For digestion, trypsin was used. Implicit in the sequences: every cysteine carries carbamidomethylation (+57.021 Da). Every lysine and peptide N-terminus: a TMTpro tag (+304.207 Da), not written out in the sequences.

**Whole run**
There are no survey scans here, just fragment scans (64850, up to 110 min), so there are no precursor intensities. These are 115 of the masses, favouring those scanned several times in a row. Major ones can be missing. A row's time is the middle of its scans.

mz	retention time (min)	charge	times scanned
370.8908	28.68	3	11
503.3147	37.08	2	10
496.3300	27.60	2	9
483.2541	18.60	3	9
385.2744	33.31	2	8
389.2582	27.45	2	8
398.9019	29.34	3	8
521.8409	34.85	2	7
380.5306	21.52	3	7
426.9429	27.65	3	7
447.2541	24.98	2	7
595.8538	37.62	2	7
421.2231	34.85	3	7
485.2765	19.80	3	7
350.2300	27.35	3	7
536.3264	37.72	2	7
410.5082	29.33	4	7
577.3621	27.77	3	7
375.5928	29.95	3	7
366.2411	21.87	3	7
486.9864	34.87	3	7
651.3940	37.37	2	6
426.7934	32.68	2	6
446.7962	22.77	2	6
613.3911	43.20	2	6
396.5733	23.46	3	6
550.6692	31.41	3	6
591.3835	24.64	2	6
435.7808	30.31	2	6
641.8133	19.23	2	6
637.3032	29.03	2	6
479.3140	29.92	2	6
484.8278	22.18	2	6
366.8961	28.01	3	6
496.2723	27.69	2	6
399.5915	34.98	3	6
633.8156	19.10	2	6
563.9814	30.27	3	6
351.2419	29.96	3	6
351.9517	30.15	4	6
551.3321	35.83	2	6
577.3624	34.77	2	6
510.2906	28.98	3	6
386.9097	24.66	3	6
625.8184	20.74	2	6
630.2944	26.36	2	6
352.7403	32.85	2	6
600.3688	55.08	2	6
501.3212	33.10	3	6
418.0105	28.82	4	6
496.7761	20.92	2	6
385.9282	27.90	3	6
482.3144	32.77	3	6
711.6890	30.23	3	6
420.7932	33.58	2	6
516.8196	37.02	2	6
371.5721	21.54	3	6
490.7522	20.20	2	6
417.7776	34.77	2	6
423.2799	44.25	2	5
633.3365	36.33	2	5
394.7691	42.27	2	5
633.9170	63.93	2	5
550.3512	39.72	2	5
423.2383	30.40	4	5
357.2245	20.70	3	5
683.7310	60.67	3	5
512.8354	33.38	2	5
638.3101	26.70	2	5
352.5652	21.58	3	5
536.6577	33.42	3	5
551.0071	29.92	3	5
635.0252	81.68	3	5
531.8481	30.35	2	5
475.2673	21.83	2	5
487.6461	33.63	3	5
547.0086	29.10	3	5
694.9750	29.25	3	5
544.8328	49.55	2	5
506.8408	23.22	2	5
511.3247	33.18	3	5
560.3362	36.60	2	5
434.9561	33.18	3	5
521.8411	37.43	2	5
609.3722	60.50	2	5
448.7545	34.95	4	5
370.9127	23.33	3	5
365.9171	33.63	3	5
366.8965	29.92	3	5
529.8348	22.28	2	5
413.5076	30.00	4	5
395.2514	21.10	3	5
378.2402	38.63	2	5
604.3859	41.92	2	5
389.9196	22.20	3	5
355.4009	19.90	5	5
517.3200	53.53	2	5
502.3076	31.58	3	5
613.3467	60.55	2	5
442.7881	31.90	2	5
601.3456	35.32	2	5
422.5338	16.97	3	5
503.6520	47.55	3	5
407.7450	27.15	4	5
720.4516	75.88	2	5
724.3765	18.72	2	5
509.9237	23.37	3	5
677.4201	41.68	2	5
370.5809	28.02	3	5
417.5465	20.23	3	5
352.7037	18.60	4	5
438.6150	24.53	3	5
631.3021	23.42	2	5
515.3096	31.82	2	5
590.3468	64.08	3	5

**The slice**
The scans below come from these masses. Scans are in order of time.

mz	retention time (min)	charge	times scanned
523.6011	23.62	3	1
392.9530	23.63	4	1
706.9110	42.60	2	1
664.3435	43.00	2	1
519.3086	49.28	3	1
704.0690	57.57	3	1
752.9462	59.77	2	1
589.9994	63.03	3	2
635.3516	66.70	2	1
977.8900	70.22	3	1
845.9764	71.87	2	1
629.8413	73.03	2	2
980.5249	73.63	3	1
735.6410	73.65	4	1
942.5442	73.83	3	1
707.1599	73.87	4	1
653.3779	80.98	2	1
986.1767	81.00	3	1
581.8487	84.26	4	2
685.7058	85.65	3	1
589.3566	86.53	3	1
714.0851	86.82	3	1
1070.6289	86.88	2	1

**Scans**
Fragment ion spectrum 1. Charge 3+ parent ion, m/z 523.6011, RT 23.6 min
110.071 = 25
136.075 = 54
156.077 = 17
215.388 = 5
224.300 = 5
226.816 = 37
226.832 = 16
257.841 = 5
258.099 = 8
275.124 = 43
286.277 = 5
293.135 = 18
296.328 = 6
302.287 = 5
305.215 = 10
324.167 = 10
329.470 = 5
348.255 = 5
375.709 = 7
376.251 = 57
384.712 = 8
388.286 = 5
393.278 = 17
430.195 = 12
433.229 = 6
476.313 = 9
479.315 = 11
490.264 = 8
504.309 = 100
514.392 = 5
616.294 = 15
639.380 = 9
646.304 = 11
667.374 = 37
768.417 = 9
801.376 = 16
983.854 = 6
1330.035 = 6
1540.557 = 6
Matched peaks: 156.077 is y1 +H; 293.135 is y2 +H; 430.195 is y3 +H; 616.294 is y5 +SV; 801.376 is y7 +GQ; 376.251 is b1 +A; 504.309 is b2 +Q; 667.374 is b3 +Y; 768.417 is b4 +T; 275.124 is y2-H2O; 348.255 is a1; 476.313 is a2; 639.380 is a3; 324.167 is int. SVH; 110.071 is immonium H; 136.075 is immonium Y; 305.215 is intact tag
Shortlist:
* AQYTGQSVHHH [99%]

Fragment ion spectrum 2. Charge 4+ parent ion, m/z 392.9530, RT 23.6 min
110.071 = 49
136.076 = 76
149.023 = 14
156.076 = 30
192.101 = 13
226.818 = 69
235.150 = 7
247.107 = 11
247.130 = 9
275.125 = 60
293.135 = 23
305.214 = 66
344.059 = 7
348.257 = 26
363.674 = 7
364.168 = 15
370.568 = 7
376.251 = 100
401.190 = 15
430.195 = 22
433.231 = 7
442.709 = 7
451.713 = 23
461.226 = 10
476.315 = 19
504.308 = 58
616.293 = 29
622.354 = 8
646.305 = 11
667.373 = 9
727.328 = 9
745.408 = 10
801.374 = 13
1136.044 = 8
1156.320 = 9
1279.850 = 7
The same neutral mass as scan 1, at another charge and at about the same time. Shared peaks include that scan's b1, b2, b3, y1, y2, y3, y5 and y7.
Matched peaks: 156.076 is y1 +H; 293.135 is y2 +H; 430.195 is y3 +H; 616.293 is y5 +SV; 801.374 is y7 +GQ; 401.190 is y7^2; 451.713 is y8^2 +T; 376.251 is b1 +A; 504.308 is b2 +Q; 667.373 is b3 +Y; 275.125 is y2-H2O; 727.328 is y6-NH3; 363.674 is y6-H2O^2; 364.168 is y6-NH3^2; 442.709 is y8-H2O^2; 348.257 is a1; 476.315 is a2; 461.226 is int. SVHH; 110.071 is immonium H; 136.076 is immonium Y; 305.214 is intact tag
Shortlist:
* AQYTGQSVHHH [99%]

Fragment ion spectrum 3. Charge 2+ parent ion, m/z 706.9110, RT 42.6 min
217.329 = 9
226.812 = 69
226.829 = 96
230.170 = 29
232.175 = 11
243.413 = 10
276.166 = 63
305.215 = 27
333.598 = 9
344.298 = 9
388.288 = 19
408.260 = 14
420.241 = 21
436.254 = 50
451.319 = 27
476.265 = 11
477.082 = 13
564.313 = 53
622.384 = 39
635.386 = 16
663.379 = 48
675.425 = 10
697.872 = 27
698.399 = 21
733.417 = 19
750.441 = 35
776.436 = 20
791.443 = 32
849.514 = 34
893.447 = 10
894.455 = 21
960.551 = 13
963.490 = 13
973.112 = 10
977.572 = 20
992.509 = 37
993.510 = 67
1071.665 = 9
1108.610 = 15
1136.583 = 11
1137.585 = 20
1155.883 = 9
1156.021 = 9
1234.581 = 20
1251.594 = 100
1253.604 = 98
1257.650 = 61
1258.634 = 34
Matched peaks: 451.319 is y1 +K; 622.384 is y3 +GN; 750.441 is y4 +Q; 849.514 is y5 +V; 977.572 is y6 +Q; 436.254 is b1 +M; 564.313 is b2 +Q; 663.379 is b3 +V; 791.443 is b4 +Q; 733.417 is y4-NH3; 960.551 is y6-NH3; 408.260 is a1; 635.386 is a3; 698.399 is prec-NH3^2; 305.215 is intact tag
Shortlist:
* MQVQGNK [99%]

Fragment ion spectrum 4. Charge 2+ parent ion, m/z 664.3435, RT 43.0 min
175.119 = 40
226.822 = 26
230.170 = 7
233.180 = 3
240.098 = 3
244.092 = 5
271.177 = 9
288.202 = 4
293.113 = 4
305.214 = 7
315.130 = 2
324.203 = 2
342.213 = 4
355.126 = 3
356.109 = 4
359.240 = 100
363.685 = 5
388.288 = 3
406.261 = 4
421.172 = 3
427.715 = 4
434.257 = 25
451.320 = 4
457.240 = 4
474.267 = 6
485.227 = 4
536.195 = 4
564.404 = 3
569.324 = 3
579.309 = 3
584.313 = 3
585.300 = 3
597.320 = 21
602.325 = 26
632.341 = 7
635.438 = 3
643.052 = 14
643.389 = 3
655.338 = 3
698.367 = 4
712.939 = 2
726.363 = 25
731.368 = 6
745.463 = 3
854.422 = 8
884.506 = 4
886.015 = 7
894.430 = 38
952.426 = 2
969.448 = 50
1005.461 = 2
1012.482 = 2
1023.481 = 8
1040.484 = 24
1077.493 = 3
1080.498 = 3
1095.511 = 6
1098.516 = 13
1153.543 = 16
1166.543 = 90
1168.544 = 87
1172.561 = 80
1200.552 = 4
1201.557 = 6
Matched peaks: 175.119 is y1 +R; 288.202 is y2 +L; 359.240 is y3 +A; 474.267 is y4 +D; 602.325 is y5 +Q; 731.368 is y6 +E; 894.430 is y7 +Y; 434.257 is b1 +E; 597.320 is b2 +Y; 726.363 is b3 +E; 854.422 is b4 +Q; 969.448 is b5 +D; 1040.484 is b6 +A; 271.177 is y2-NH3; 342.213 is y3-NH3; 457.240 is y4-NH3; 584.313 is y5-H2O; 585.300 is y5-NH3; 579.309 is b2-H2O; 952.426 is b5-NH3; 406.261 is a1; 569.324 is a2; 698.367 is a3; 655.338 is prec-H2O^2; 244.092 is int. QD; 293.113 is int. YE; 315.130 is int. QDA; 421.172 is int. YEQ; 536.195 is int. YEQD; 305.214 is intact tag
Shortlist:
* EYEQDALR [99%]

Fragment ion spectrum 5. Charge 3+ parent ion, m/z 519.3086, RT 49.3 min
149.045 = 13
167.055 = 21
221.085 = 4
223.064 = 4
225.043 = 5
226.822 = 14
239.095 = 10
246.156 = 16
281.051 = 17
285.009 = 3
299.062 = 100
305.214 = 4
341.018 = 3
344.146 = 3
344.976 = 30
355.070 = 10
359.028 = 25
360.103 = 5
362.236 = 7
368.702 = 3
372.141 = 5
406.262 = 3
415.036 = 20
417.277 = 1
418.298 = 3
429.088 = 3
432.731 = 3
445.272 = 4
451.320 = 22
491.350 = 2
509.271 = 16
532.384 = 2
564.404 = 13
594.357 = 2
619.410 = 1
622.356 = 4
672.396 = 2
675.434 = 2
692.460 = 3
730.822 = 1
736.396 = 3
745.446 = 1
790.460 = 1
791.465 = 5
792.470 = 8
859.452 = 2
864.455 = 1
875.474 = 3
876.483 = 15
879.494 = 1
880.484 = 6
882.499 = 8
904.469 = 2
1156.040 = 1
Matched peaks: 451.320 is y1 +K; 564.404 is y2 +L; 692.460 is y3 +Q; 362.236 is b1 +G; 509.271 is b2 +M[+15.9949]; 622.356 is b3 +L; 736.396 is b4 +N; 864.455 is b5 +Q; 675.434 is y3-NH3; 445.272 is b2-CH4SO; 672.396 is b4-CH4SO; 594.357 is a3; 305.214 is intact tag
Shortlist:
* GM[+15.9949]LNQQLK [99%]

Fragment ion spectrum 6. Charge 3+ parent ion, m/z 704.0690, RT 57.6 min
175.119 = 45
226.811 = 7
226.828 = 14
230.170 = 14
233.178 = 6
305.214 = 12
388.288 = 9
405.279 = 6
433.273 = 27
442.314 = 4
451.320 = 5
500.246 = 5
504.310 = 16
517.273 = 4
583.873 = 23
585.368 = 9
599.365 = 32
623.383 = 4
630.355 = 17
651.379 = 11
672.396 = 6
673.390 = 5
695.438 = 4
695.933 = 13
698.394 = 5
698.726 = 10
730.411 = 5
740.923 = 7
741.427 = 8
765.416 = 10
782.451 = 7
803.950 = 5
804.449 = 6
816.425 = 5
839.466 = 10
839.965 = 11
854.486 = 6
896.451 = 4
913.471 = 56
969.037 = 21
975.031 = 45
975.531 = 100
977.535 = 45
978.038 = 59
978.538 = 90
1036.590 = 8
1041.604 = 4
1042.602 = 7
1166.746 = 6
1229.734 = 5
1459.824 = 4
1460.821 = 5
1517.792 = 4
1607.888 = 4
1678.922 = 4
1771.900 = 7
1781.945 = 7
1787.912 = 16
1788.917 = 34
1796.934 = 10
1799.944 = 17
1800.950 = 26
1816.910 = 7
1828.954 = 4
Matched peaks: 175.119 is y1 +R; 517.273 is y4 +NID; 630.355 is y5 +L; 816.425 is y7 +GE; 913.471 is y8 +P; 673.390 is y9^2 +K; 1459.824 is y10 +N; 730.411 is y10^2; 803.950 is y11^2 +F; 839.466 is y12^2 +A; 433.273 is b1 +Q; 504.310 is b2 +A; 651.379 is b3 +F; 765.416 is b4 +N; 599.365 is b5^2 +K; 740.923 is b8^2 +PGE; 854.486 is b10^2 +LN; 500.246 is y4-NH3; 896.451 is y8-NH3; 405.279 is a1; 623.383 is a3; 698.394 is prec-NH3^3; 305.214 is intact tag; 698.726 is prec-NH3^3 M+1; 741.427 is b8^2 M+1; 804.449 is y11^2 M+1; 839.965 is y12^2 M+1; 1460.821 is y10 M+1
Shortlist:
* QAFNKPGELNIDR [99%]

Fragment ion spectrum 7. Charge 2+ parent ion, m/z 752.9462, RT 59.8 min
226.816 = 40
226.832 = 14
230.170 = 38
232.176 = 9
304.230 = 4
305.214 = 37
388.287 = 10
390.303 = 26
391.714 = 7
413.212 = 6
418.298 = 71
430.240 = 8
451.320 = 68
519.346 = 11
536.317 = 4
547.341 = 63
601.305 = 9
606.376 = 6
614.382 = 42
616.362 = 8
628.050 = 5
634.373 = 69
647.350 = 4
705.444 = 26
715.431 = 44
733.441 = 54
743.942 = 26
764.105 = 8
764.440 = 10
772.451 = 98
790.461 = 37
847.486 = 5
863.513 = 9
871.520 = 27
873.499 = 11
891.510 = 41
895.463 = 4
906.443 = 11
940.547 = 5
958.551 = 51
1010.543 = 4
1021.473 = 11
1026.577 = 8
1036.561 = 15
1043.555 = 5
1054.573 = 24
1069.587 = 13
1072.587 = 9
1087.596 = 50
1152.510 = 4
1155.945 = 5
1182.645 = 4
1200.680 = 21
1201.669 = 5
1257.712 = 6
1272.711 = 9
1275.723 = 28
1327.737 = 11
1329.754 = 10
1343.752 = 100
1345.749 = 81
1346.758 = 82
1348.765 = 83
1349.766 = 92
Matched peaks: 451.320 is y1 +K; 614.382 is y2 +Y; 715.431 is y3 +T; 772.451 is y4 +G; 871.520 is y5 +V; 958.551 is y6 +S; 1087.596 is y7 +E; 418.298 is b1 +L; 547.341 is b2 +E; 634.373 is b3 +S; 733.441 is b4 +V; 790.461 is b5 +G; 891.510 is b6 +T; 1054.573 is b7 +Y; 940.547 is y6-H2O; 1069.587 is y7-H2O; 616.362 is b3-H2O; 873.499 is b6-H2O; 1036.561 is b7-H2O; 390.303 is a1; 519.346 is a2; 606.376 is a3; 705.444 is a4; 863.513 is a6; 1026.577 is a7; 743.942 is prec-H2O^2; 305.214 is intact tag
Shortlist:
* LESVGTYK [99%]

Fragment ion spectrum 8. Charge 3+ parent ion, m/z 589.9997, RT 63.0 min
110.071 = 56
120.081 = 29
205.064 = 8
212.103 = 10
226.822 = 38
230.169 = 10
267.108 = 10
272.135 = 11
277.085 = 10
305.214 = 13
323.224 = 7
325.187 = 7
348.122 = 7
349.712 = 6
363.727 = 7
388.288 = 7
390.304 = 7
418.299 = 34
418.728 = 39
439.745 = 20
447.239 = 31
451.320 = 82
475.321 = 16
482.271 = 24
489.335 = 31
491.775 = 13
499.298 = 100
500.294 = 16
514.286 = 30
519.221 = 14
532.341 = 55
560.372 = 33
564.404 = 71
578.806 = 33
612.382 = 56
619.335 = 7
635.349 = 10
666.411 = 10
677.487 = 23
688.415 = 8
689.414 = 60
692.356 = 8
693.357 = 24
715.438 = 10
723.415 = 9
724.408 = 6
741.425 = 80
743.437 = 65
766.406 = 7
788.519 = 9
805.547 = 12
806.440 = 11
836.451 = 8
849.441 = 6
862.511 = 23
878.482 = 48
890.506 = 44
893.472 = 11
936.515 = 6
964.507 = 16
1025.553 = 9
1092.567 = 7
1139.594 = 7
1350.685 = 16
Matched peaks: 499.298 is y4; 612.382 is y5 +I; 741.425 is y6 +E; 878.482 is y7 +H; 439.745 is y7^2; 1025.553 is y8 +F; 1139.594 is y9 +N; 1350.685 is y12 +GGP; 418.299 is b1 +L; 475.321 is b2 +G; 532.341 is b3 +G; 743.437 is b5 +PN; 890.506 is b6 +F; 514.286 is b7^2 +H; 578.806 is b8^2 +E; 635.349 is b9^2 +I; 272.135 is y2-NH3; 482.271 is y4-NH3; 723.415 is y6-H2O; 390.304 is a1; 715.438 is a5; 862.511 is a6; 212.103 is int. PN; 267.108 is int. HE; 325.187 is int. PIN; 110.071 is immonium H; 120.081 is immonium F; 305.214 is intact tag
Shortlist:
* LGGPNFHEIPINR [99%]

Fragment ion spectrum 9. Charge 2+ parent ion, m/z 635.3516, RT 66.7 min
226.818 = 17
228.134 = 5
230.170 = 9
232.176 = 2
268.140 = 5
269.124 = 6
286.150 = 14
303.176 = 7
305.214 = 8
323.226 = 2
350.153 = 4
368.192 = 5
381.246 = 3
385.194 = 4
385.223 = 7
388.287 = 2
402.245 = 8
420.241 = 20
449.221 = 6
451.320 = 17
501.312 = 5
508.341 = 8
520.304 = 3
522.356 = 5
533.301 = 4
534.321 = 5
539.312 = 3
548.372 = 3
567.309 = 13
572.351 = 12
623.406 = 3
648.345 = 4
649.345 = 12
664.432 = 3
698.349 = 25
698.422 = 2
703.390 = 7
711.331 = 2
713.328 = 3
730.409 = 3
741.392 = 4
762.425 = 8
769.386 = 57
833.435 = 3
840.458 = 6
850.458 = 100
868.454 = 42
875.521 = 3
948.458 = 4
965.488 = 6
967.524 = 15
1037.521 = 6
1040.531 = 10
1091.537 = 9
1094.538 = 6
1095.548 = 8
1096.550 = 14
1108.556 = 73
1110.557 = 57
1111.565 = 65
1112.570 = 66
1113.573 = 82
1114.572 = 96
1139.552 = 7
Matched peaks: 303.176 is y2 +QR; 402.245 is y3 +V; 501.312 is y4 +V; 572.351 is y5 +A; 703.390 is y6 +M; 850.458 is y7 +F; 420.241 is b1 +D; 567.309 is b2 +F; 698.349 is b3 +M; 769.386 is b4 +A; 868.454 is b5 +V; 967.524 is b6 +V; 286.150 is y2-NH3; 833.435 is y7-NH3; 539.312 is a2; 741.392 is a4; 840.458 is a5; 350.153 is int. FMA; 449.221 is int. FMAV; 305.214 is intact tag
Shortlist:
* DFMAVVQR [99%]

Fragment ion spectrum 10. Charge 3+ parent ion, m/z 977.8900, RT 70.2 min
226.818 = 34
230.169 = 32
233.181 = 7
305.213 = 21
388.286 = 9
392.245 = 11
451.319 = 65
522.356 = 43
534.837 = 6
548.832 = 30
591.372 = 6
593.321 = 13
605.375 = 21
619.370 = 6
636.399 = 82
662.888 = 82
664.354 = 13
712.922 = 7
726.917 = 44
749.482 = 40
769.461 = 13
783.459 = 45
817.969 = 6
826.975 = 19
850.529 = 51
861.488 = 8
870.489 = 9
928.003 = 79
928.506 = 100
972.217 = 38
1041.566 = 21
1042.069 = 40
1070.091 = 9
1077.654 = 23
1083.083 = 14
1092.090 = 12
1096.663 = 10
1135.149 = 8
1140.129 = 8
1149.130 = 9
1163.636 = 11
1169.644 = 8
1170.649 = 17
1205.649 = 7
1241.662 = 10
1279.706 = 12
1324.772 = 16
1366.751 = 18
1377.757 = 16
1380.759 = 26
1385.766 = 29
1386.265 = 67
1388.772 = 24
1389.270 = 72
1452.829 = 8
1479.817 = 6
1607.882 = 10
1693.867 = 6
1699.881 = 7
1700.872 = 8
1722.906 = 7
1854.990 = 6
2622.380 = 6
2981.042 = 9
Matched peaks: none
Shortlist: none found

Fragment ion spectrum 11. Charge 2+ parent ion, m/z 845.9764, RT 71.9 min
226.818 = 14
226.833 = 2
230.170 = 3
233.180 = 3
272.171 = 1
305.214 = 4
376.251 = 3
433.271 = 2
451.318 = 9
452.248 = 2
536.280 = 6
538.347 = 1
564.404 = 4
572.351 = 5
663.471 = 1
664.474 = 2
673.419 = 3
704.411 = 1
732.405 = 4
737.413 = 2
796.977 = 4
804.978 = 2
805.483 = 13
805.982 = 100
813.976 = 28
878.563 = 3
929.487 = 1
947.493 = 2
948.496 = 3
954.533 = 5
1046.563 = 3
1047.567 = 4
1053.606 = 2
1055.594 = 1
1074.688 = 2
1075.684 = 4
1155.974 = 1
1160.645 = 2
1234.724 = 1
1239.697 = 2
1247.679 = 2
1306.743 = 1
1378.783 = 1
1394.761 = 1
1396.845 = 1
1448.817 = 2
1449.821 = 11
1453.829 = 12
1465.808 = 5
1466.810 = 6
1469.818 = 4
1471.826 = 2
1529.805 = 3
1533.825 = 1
Matched peaks: 572.351 is y5; 954.533 is y9; 1053.606 is y10 +V; 1239.697 is y12 +SV; 452.248 is b1 +M[+15.9949]; 737.413 is b4 +SVV; 673.419 is b4-CH4SO; 813.976 is prec-CH4SO^2; 305.214 is intact tag
Shortlist:
* M[+15.9949]SVVPVADVLQGR [90%]

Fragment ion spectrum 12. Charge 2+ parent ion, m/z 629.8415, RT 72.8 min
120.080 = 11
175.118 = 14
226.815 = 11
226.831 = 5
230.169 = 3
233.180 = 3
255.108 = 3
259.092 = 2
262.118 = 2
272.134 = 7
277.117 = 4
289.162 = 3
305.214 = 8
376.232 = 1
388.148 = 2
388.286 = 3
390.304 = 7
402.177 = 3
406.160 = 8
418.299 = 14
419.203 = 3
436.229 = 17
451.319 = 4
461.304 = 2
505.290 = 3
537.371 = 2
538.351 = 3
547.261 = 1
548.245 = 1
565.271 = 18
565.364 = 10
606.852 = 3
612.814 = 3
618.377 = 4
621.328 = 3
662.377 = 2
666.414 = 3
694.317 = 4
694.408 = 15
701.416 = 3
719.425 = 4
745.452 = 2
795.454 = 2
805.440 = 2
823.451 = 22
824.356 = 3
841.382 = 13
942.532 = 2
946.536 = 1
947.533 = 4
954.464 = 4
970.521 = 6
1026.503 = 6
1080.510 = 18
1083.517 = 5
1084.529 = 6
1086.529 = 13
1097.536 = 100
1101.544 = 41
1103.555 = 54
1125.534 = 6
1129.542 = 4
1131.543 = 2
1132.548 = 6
Matched peaks: 175.118 is y1 +R; 289.162 is y2 +N; 436.229 is y3 +F; 565.271 is y4 +E; 694.317 is y5 +E; 841.382 is y6 +F; 418.299 is b1 +L; 565.364 is b2 +F; 694.408 is b3 +E; 823.451 is b4 +E; 970.521 is b5 +F; 272.134 is y2-NH3; 419.203 is y3-NH3; 547.261 is y4-H2O; 548.245 is y4-NH3; 824.356 is y6-NH3; 805.440 is b4-H2O; 390.304 is a1; 537.371 is a2; 666.414 is a3; 795.454 is a4; 621.328 is prec-NH3^2; 388.148 is int. FEE-H2O; 406.160 is int. FEE; 120.080 is immonium F; 305.214 is intact tag
Shortlist:
* LFEEFNR [99%]

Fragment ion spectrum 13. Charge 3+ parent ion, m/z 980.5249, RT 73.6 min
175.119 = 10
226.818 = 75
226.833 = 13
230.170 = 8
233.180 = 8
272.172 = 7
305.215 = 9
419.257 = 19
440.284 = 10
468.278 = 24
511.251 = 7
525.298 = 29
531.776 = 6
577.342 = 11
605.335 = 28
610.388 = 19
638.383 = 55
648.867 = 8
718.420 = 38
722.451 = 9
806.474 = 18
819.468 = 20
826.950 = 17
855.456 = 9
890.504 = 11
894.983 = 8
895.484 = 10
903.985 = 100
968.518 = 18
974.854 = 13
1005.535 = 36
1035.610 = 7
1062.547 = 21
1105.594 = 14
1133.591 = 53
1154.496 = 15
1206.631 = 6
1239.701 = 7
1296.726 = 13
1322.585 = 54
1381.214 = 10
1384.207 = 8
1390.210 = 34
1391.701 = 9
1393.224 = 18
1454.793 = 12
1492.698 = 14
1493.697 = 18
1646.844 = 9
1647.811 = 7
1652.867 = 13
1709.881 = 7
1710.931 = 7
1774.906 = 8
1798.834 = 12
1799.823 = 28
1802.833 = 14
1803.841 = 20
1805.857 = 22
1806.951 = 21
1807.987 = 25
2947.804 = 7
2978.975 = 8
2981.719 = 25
Matched peaks: 175.119 is y1 +R; 722.451 is y3 +KD; 1035.610 is y6 +IAE; 1239.701 is y8 +GF; 1296.726 is y9 +G; 648.867 is y9^2; 1454.793 is y11 +GT; 826.950 is y13^2 +PT; 855.456 is y14^2 +G; 1806.951 is y15 +P; 903.985 is y15^2; 419.257 is b1 +N; 605.335 is b2 +W; 718.420 is b3 +L; 819.468 is b4 +T; 890.504 is b5 +A; 1005.535 is b6 +D; 1062.547 is b7 +G; 1133.591 is b8 +A; 894.983 is y15-H2O^2; 577.342 is a2; 1105.594 is a8; 974.854 is prec-NH3^3; 511.251 is int. PGPTGT; 305.215 is intact tag; 895.484 is y15-H2O^2 M+1
Shortlist:
* NWLTADGAPGPTGTGGFIAEKDR [99%]

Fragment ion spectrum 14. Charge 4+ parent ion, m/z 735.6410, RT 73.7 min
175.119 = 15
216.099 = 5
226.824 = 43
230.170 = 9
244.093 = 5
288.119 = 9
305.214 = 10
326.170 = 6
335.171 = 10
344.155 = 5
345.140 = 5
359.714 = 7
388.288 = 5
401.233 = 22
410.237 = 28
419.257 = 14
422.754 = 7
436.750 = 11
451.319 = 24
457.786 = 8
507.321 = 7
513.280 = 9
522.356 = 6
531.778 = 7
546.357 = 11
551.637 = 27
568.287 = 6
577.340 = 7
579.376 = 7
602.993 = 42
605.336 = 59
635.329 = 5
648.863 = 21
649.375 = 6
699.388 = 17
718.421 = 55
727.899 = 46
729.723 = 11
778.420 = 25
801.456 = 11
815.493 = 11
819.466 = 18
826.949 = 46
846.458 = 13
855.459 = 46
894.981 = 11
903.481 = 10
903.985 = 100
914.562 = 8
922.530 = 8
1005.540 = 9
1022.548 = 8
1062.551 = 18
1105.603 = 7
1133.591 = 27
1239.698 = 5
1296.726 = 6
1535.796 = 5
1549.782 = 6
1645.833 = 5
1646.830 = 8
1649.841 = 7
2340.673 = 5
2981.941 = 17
Same neutral mass as scan 13, in a different charge state and at about the same time. Recurring here: that scan's b8, y1, y8, y9, y9^2, y13^2, y14^2 and y15^2.
Matched peaks: 175.119 is y1 +R; 922.530 is y5; 1239.698 is y8 +GFI; 1296.726 is y9 +G; 648.863 is y9^2; 699.388 is y10^2 +T; 727.899 is y11^2 +G; 778.420 is y12^2 +T; 826.949 is y13^2 +P; 551.637 is y13^3; 855.459 is y14^2 +G; 903.985 is y15^2 +P; 602.993 is y15^3; 419.257 is b1 +N; 605.336 is b2 +W; 718.421 is b3 +L; 819.466 is b4 +T; 1005.540 is b6 +AD; 1062.551 is b7 +G; 1133.591 is b8 +A; 846.458 is y14-H2O^2; 894.981 is y15-H2O^2; 801.456 is b4-H2O; 577.340 is a2; 216.099 is int. GTG; 244.093 is int. ADG; 288.119 is int. TAD; 345.140 is int. TADG; 305.214 is intact tag
Shortlist:
* NWLTADGAPGPTGTGGFIAEKDR [99%]

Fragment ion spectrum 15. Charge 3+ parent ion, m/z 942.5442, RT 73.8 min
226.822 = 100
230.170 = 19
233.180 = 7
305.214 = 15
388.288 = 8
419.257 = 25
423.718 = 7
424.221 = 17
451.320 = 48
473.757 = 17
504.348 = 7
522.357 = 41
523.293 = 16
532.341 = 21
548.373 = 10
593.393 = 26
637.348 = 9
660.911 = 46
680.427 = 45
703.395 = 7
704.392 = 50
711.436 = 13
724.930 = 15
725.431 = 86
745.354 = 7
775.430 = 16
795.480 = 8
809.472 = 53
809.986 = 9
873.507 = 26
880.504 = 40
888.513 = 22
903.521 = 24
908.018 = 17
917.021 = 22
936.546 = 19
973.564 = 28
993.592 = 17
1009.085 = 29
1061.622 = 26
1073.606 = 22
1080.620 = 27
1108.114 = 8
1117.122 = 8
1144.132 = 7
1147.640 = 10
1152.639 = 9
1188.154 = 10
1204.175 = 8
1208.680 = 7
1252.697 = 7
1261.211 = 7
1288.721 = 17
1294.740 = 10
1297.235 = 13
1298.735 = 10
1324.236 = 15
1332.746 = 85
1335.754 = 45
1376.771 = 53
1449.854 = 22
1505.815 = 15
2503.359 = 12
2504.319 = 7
Matched peaks: 451.320 is y1 +K; 522.357 is y2 +A; 593.393 is y3 +A; 680.427 is y4 +S; 809.472 is y5 +E; 880.504 is y6 +A; 993.592 is y7 +L; 1080.620 is y8 +S; 1208.680 is y9 +Q; 1376.771 is y11 +PA; 1505.815 is y12 +E; 1061.622 is y15^2 +ALK; 1147.640 is y17^2 +GD; 419.257 is b1 +N; 532.341 is b2 +I; 704.392 is b4 +GD; 775.430 is b5 +A; 888.513 is b6 +L; 660.911 is b7^2 +K; 1449.854 is b8 +E; 725.431 is b8^2; 873.507 is b11^2 +PAQ; 917.021 is b12^2 +S; 973.564 is b13^2 +L; 1009.085 is b14^2 +A; 1073.606 is b15^2 +E; 1117.122 is b16^2 +S; 1152.639 is b17^2 +A; 1188.154 is b18^2 +A; 908.018 is b12-H2O^2; 1108.114 is b16-H2O^2; 1144.132 is b17-NH3^2; 504.348 is a2; 936.546 is prec-H2O^3; 305.214 is intact tag
Shortlist:
* NIGDALKEPAQSLAESAAK [99%]

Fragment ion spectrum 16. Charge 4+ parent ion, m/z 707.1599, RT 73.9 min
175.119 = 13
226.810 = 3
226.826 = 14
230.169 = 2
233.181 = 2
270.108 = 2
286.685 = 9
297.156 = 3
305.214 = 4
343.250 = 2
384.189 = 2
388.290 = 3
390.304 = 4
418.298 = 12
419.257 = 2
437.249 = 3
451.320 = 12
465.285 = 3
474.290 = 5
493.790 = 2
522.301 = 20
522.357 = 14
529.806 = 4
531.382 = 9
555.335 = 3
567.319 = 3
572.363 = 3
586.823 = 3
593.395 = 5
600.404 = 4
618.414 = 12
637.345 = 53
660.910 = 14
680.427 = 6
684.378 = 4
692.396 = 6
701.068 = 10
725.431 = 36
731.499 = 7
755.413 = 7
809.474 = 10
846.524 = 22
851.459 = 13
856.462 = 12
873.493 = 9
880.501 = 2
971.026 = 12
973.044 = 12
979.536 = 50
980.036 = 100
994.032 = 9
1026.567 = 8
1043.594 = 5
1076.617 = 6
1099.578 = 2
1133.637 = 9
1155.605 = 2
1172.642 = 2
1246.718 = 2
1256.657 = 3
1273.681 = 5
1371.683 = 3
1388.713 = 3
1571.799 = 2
The same neutral mass as scan 15, in a different charge state and at about the same time. Recurring here: that scan's b7^2, b8^2, y1, y2, y3, y4, y5 and y6.
Matched peaks: 451.320 is y1 +K; 522.357 is y2 +A; 593.395 is y3 +A; 680.427 is y4 +S; 809.474 is y5 +E; 880.501 is y6 +A; 419.257 is b1 +N; 660.910 is b7^2; 725.431 is b8^2 +E; 305.214 is intact tag
Shortlist:
* NIGDALKEPAQSLAESAAK [99%]
Probable second peptide in the scan: ILSIDTEGLTAEQIRR, charge 3, m/z 707.07; its peaks: 175.119 is y1; 531.382 is b2; 572.363 is y4; 618.414 is b3; 731.499 is b4; 846.524 is b5; 873.493 is y7; 1043.594 is y9; 1076.617 is b7; 1133.637 is b8; 1172.642 is y10; 1246.718 is b9; 1273.681 is y11; 1388.713 is y12

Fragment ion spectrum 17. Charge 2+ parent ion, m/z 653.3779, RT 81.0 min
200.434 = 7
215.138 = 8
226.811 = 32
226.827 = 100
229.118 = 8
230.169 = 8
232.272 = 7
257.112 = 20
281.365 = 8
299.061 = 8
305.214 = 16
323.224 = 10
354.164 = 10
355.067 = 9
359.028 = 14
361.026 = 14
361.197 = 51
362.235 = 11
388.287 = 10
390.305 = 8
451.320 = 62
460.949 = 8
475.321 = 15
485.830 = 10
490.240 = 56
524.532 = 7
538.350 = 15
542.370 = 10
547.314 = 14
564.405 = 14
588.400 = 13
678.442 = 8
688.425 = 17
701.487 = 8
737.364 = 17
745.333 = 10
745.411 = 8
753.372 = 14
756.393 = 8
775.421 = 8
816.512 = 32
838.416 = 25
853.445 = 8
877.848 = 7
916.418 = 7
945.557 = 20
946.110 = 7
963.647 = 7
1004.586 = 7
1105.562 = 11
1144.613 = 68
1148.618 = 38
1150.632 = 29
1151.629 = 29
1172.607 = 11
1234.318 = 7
Matched peaks: 361.197 is y2 +WR; 490.240 is y3 +E; 362.235 is b1 +G; 475.321 is b2 +L; 588.400 is b3 +L; 701.487 is b4 +L; 816.512 is b5 +D; 945.557 is b6 +E; 305.214 is intact tag
Shortlist:
* GLLLDEWR [99%]

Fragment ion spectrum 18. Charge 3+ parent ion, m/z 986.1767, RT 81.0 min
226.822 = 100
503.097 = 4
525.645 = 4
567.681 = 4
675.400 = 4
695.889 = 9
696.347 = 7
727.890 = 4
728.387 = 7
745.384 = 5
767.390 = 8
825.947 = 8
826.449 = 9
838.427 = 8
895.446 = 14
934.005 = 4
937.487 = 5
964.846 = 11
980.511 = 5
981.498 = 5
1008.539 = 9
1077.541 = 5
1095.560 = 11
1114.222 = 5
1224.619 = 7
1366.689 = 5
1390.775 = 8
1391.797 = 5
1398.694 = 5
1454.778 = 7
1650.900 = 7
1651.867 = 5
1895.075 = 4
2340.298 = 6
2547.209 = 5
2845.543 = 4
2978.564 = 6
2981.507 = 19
Matched peaks: 1454.778 is y9; 727.890 is y9^2; 696.347 is b3 +EFD; 767.390 is b4 +A; 838.427 is b5 +A; 895.446 is b6 +G; 1008.539 is b7 +I; 1095.560 is b8 +S; 1390.775 is y9-CH4SO; 695.889 is y9-CH4SO^2; 1650.900 is y11-CH4SO; 1077.541 is b8-H2O; 1224.619 is b9-H2O; 964.846 is prec-CH4SO^3; 980.511 is prec-NH3^3; 728.387 is y9^2 M+1
Shortlist:
* EFDAAGISFPYPQM[+15.9949]DVNFKR [90%]

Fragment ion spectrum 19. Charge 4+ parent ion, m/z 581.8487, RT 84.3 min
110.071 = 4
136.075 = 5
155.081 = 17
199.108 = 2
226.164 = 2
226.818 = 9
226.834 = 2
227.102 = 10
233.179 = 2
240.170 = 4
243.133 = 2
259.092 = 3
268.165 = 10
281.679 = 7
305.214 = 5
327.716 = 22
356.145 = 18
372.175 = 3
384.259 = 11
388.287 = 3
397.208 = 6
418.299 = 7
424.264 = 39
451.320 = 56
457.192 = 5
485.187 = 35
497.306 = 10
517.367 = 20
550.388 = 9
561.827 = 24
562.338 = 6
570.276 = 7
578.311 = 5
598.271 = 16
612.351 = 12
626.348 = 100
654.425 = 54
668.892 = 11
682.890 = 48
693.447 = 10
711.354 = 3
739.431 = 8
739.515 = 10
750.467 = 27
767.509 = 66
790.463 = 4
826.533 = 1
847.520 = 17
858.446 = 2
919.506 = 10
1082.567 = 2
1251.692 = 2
Matched peaks: 451.320 is y1 +K; 226.164 is y1^2; 693.447 is y3 +LE; 750.467 is y4 +G; 847.520 is y5 +P; 424.264 is y5^2; 418.299 is b1 +L; 517.367 is b2 +V; 654.425 is b3 +H; 327.716 is b3^2; 767.509 is b4 +I; 384.259 is b4^2; 497.306 is b6^2 +PE; 561.827 is b7^2 +E; 1251.692 is b8 +E; 626.348 is b8^2; 682.890 is b9^2 +L; 739.431 is b10^2 +L; 281.679 is y2-H2O^2; 739.515 is a4; 155.081 is int. PG; 199.108 is int. PE-CO; 227.102 is int. PE; 243.133 is int. EL; 259.092 is int. EE; 268.165 is int. LPG; 356.145 is int. PEE; 372.175 is int. EEL; 397.208 is int. PGLE; 485.187 is int. PEEE; 598.271 is int. PEEEL; 711.354 is int. PEEELL; 110.071 is immonium H; 305.214 is intact tag
Shortlist:
* LVHIPEEELLPGLEK [99%]
Probable second peptide in the scan: TGDIVEYLVK, charge 3, m/z 582.35; its peaks: 550.388 is y2; 578.311 is b3; 790.463 is b5; 826.533 is y4; 919.506 is b6; 1082.567 is b7

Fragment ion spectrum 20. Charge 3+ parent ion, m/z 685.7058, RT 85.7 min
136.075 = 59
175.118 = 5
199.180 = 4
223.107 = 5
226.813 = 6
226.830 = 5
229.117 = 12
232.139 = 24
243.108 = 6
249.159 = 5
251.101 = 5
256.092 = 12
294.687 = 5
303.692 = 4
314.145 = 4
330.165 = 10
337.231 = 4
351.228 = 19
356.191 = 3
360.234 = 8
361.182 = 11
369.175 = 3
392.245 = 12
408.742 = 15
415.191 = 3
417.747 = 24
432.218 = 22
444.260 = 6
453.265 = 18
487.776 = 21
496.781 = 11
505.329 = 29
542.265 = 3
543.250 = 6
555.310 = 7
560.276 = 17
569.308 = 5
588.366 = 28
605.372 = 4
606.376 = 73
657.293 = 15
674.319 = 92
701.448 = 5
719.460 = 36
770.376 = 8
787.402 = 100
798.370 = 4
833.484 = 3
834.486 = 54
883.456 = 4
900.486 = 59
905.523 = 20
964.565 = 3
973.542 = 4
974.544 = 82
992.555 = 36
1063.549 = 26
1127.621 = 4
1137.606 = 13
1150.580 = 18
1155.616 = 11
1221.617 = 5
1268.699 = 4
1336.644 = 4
Matched peaks: 175.118 is y1 +R; 232.139 is y2 +G; 361.182 is y3 +E; 432.218 is y4 +A; 560.276 is y5 +Q; 674.319 is y6 +N; 787.402 is y7 +I; 900.486 is y8 +L; 1063.549 is y9 +Y; 1150.580 is y10 +S; 1221.617 is y11 +A; 1336.644 is y12 +D; 392.245 is b1 +S; 505.329 is b2 +L; 606.376 is b3 +T; 719.460 is b4 +L; 834.486 is b5 +D; 905.523 is b6 +A; 992.555 is b7 +S; 1155.616 is b8 +Y; 1268.699 is b9 +L; 415.191 is y4-NH3; 542.265 is y5-H2O; 543.250 is y5-NH3; 657.293 is y6-NH3; 770.376 is y7-NH3; 883.456 is y8-NH3; 588.366 is b3-H2O; 701.448 is b4-H2O; 974.544 is b7-H2O; 1137.606 is b8-H2O; 964.565 is a7; 1127.621 is a8; 223.107 is int. SY-CO; 229.117 is int. LD; 243.108 is int. NQ; 251.101 is int. SY; 314.145 is int. NQA; 330.165 is int. TLD; 356.191 is int. INQ; 136.075 is immonium Y
Shortlist:
* SLTLDASYLINQAEGR [99%]

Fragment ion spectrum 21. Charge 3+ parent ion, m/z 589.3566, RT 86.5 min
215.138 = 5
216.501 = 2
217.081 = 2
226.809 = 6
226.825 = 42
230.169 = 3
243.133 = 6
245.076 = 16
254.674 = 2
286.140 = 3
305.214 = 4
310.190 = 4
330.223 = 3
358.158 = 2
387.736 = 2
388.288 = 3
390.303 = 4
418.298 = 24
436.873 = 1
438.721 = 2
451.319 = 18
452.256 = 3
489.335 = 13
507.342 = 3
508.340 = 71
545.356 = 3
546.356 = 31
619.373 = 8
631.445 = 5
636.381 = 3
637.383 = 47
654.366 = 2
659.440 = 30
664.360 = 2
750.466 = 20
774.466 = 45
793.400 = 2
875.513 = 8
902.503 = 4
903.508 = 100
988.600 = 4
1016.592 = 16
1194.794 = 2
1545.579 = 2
Matched peaks: 451.319 is y1 +K; 508.340 is y2 +G; 254.674 is y2^2; 637.383 is y3 +E; 750.466 is y4 +L; 418.298 is b1 +I; 489.335 is b2 +A; 546.356 is b3 +G; 659.440 is b4 +I; 774.466 is b5 +D; 903.508 is b6 +E; 1016.592 is b7 +I; 619.373 is y3-H2O; 310.190 is y3-H2O^2; 390.303 is a1; 631.445 is a4; 875.513 is a6; 988.600 is a7; 215.138 is int. EI-CO; 217.081 is int. DE-CO; 243.133 is int. EI; 245.076 is int. DE; 286.140 is int. GID; 358.158 is int. IDE; 305.214 is intact tag
Shortlist:
* IAGIDEILEGK [99%]

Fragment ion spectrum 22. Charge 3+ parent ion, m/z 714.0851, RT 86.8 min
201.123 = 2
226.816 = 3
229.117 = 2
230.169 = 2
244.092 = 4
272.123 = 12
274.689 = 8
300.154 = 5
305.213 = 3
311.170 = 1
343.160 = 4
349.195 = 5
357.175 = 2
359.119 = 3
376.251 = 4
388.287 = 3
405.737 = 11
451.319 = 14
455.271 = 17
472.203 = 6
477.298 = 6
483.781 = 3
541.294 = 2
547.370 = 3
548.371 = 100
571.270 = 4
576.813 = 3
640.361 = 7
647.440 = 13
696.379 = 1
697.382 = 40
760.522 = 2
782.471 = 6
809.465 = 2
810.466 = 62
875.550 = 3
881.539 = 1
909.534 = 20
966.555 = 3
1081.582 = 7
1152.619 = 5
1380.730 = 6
Matched peaks: 451.319 is y1 +K; 548.371 is y2 +P; 274.689 is y2^2; 647.440 is y3 +V; 760.522 is y4 +I; 875.550 is y5 +D; 376.251 is b1 +A; 477.298 is b2 +T; 640.361 is b3 +Y; 697.382 is b4 +G; 810.466 is b5 +I; 909.534 is b6 +V; 966.555 is b7 +G; 1081.582 is b8 +D; 1152.619 is b9 +A; 1380.730 is b11 +LD; 782.471 is a5; 881.539 is a6; 201.123 is int. LD-CO; 229.117 is int. LD; 244.092 is int. GDA; 272.123 is int. VGD; 300.154 is int. DAL; 343.160 is int. VGDA; 357.175 is int. GDAL; 305.213 is intact tag
Shortlist:
* ATYGIVGDALDIVPK [99%]

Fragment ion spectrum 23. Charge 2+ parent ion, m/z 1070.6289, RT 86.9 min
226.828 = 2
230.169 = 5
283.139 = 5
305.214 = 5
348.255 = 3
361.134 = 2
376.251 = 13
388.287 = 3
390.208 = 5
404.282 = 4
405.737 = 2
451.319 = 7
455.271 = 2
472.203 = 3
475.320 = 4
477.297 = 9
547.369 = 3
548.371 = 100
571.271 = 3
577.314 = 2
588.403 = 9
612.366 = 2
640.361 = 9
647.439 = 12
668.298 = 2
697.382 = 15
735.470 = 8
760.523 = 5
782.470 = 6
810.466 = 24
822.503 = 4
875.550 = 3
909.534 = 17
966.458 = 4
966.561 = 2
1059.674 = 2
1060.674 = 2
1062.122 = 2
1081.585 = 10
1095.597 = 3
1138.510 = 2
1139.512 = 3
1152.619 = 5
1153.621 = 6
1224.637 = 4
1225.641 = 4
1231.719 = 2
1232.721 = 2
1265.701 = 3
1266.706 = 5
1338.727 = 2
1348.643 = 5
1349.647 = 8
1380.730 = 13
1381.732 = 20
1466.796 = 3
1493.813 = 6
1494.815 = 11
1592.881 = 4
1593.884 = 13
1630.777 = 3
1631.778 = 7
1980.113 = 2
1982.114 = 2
Same neutral mass as scan 22, at another charge and at about the same time. Recurring here: scan 22's b8, b9, b11, y1, y2, y3, y4 and y5.
Matched peaks: 451.319 is y1 +K; 548.371 is y2 +P; 647.439 is y3 +V; 760.523 is y4 +I; 875.550 is y5 +D; 1059.674 is y7 +AL; 1231.719 is y9 +GD; 376.251 is b1 +A; 477.297 is b2 +T; 640.361 is b3 +Y; 697.382 is b4 +G; 810.466 is b5 +I; 909.534 is b6 +V; 966.561 is b7 +G; 1081.585 is b8 +D; 1152.619 is b9 +A; 1265.701 is b10 +L; 1380.730 is b11 +D; 1493.813 is b12 +I; 1592.881 is b13 +V; 348.255 is a1; 612.366 is a3; 782.470 is a5; 1062.122 is prec-NH3^2; 305.214 is intact tag; 1060.674 is y7 M+1; 1153.621 is b9 M+1; 1232.721 is y9 M+1; 1381.732 is b11 M+1
Shortlist:
* ATYGIVGDALDIVPK [99%]
Probable second peptide in the scan: VALFSTGDELQLPGQPLGDGQIYDTNR, charge 3, m/z 1070.22; its peaks: 390.208 is y3; 475.320 is b2; 588.403 is b3; 668.298 is y5; 735.470 is b4; 822.503 is b5; 966.458 is y8; 1095.597 is b8; 1138.510 is y10; 1224.637 is b9; 1348.643 is y12; 1630.777 is y15

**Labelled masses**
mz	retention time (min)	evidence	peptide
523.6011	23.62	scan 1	AQYTGQSVHHH
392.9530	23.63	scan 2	AQYTGQSVHHH
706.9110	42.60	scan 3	MQVQGNK
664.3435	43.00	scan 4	EYEQDALR
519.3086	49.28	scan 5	GM[+15.9949]LNQQLK
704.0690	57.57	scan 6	QAFNKPGELNIDR
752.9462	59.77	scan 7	LESVGTYK
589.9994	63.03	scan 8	LGGPNFHEIPINR
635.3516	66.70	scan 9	DFMAVVQR
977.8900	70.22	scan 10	unknown
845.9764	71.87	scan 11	M[+15.9949]SVVPVADVLQGR
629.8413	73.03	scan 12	LFEEFNR
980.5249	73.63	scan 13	NWLTADGAPGPTGTGGFIAEKDR
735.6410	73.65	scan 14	NWLTADGAPGPTGTGGFIAEKDR
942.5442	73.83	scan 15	NIGDALKEPAQSLAESAAK
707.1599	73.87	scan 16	NIGDALKEPAQSLAESAAK
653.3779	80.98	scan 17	GLLLDEWR
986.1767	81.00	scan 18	EFDAAGISFPYPQM[+15.9949]DVNFKR
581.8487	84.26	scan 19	LVHIPEEELLPGLEK
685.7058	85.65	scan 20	SLTLDASYLINQAEGR
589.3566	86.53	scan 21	IAGIDEILEGK
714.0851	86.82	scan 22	ATYGIVGDALDIVPK
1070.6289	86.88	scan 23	ATYGIVGDALDIVPK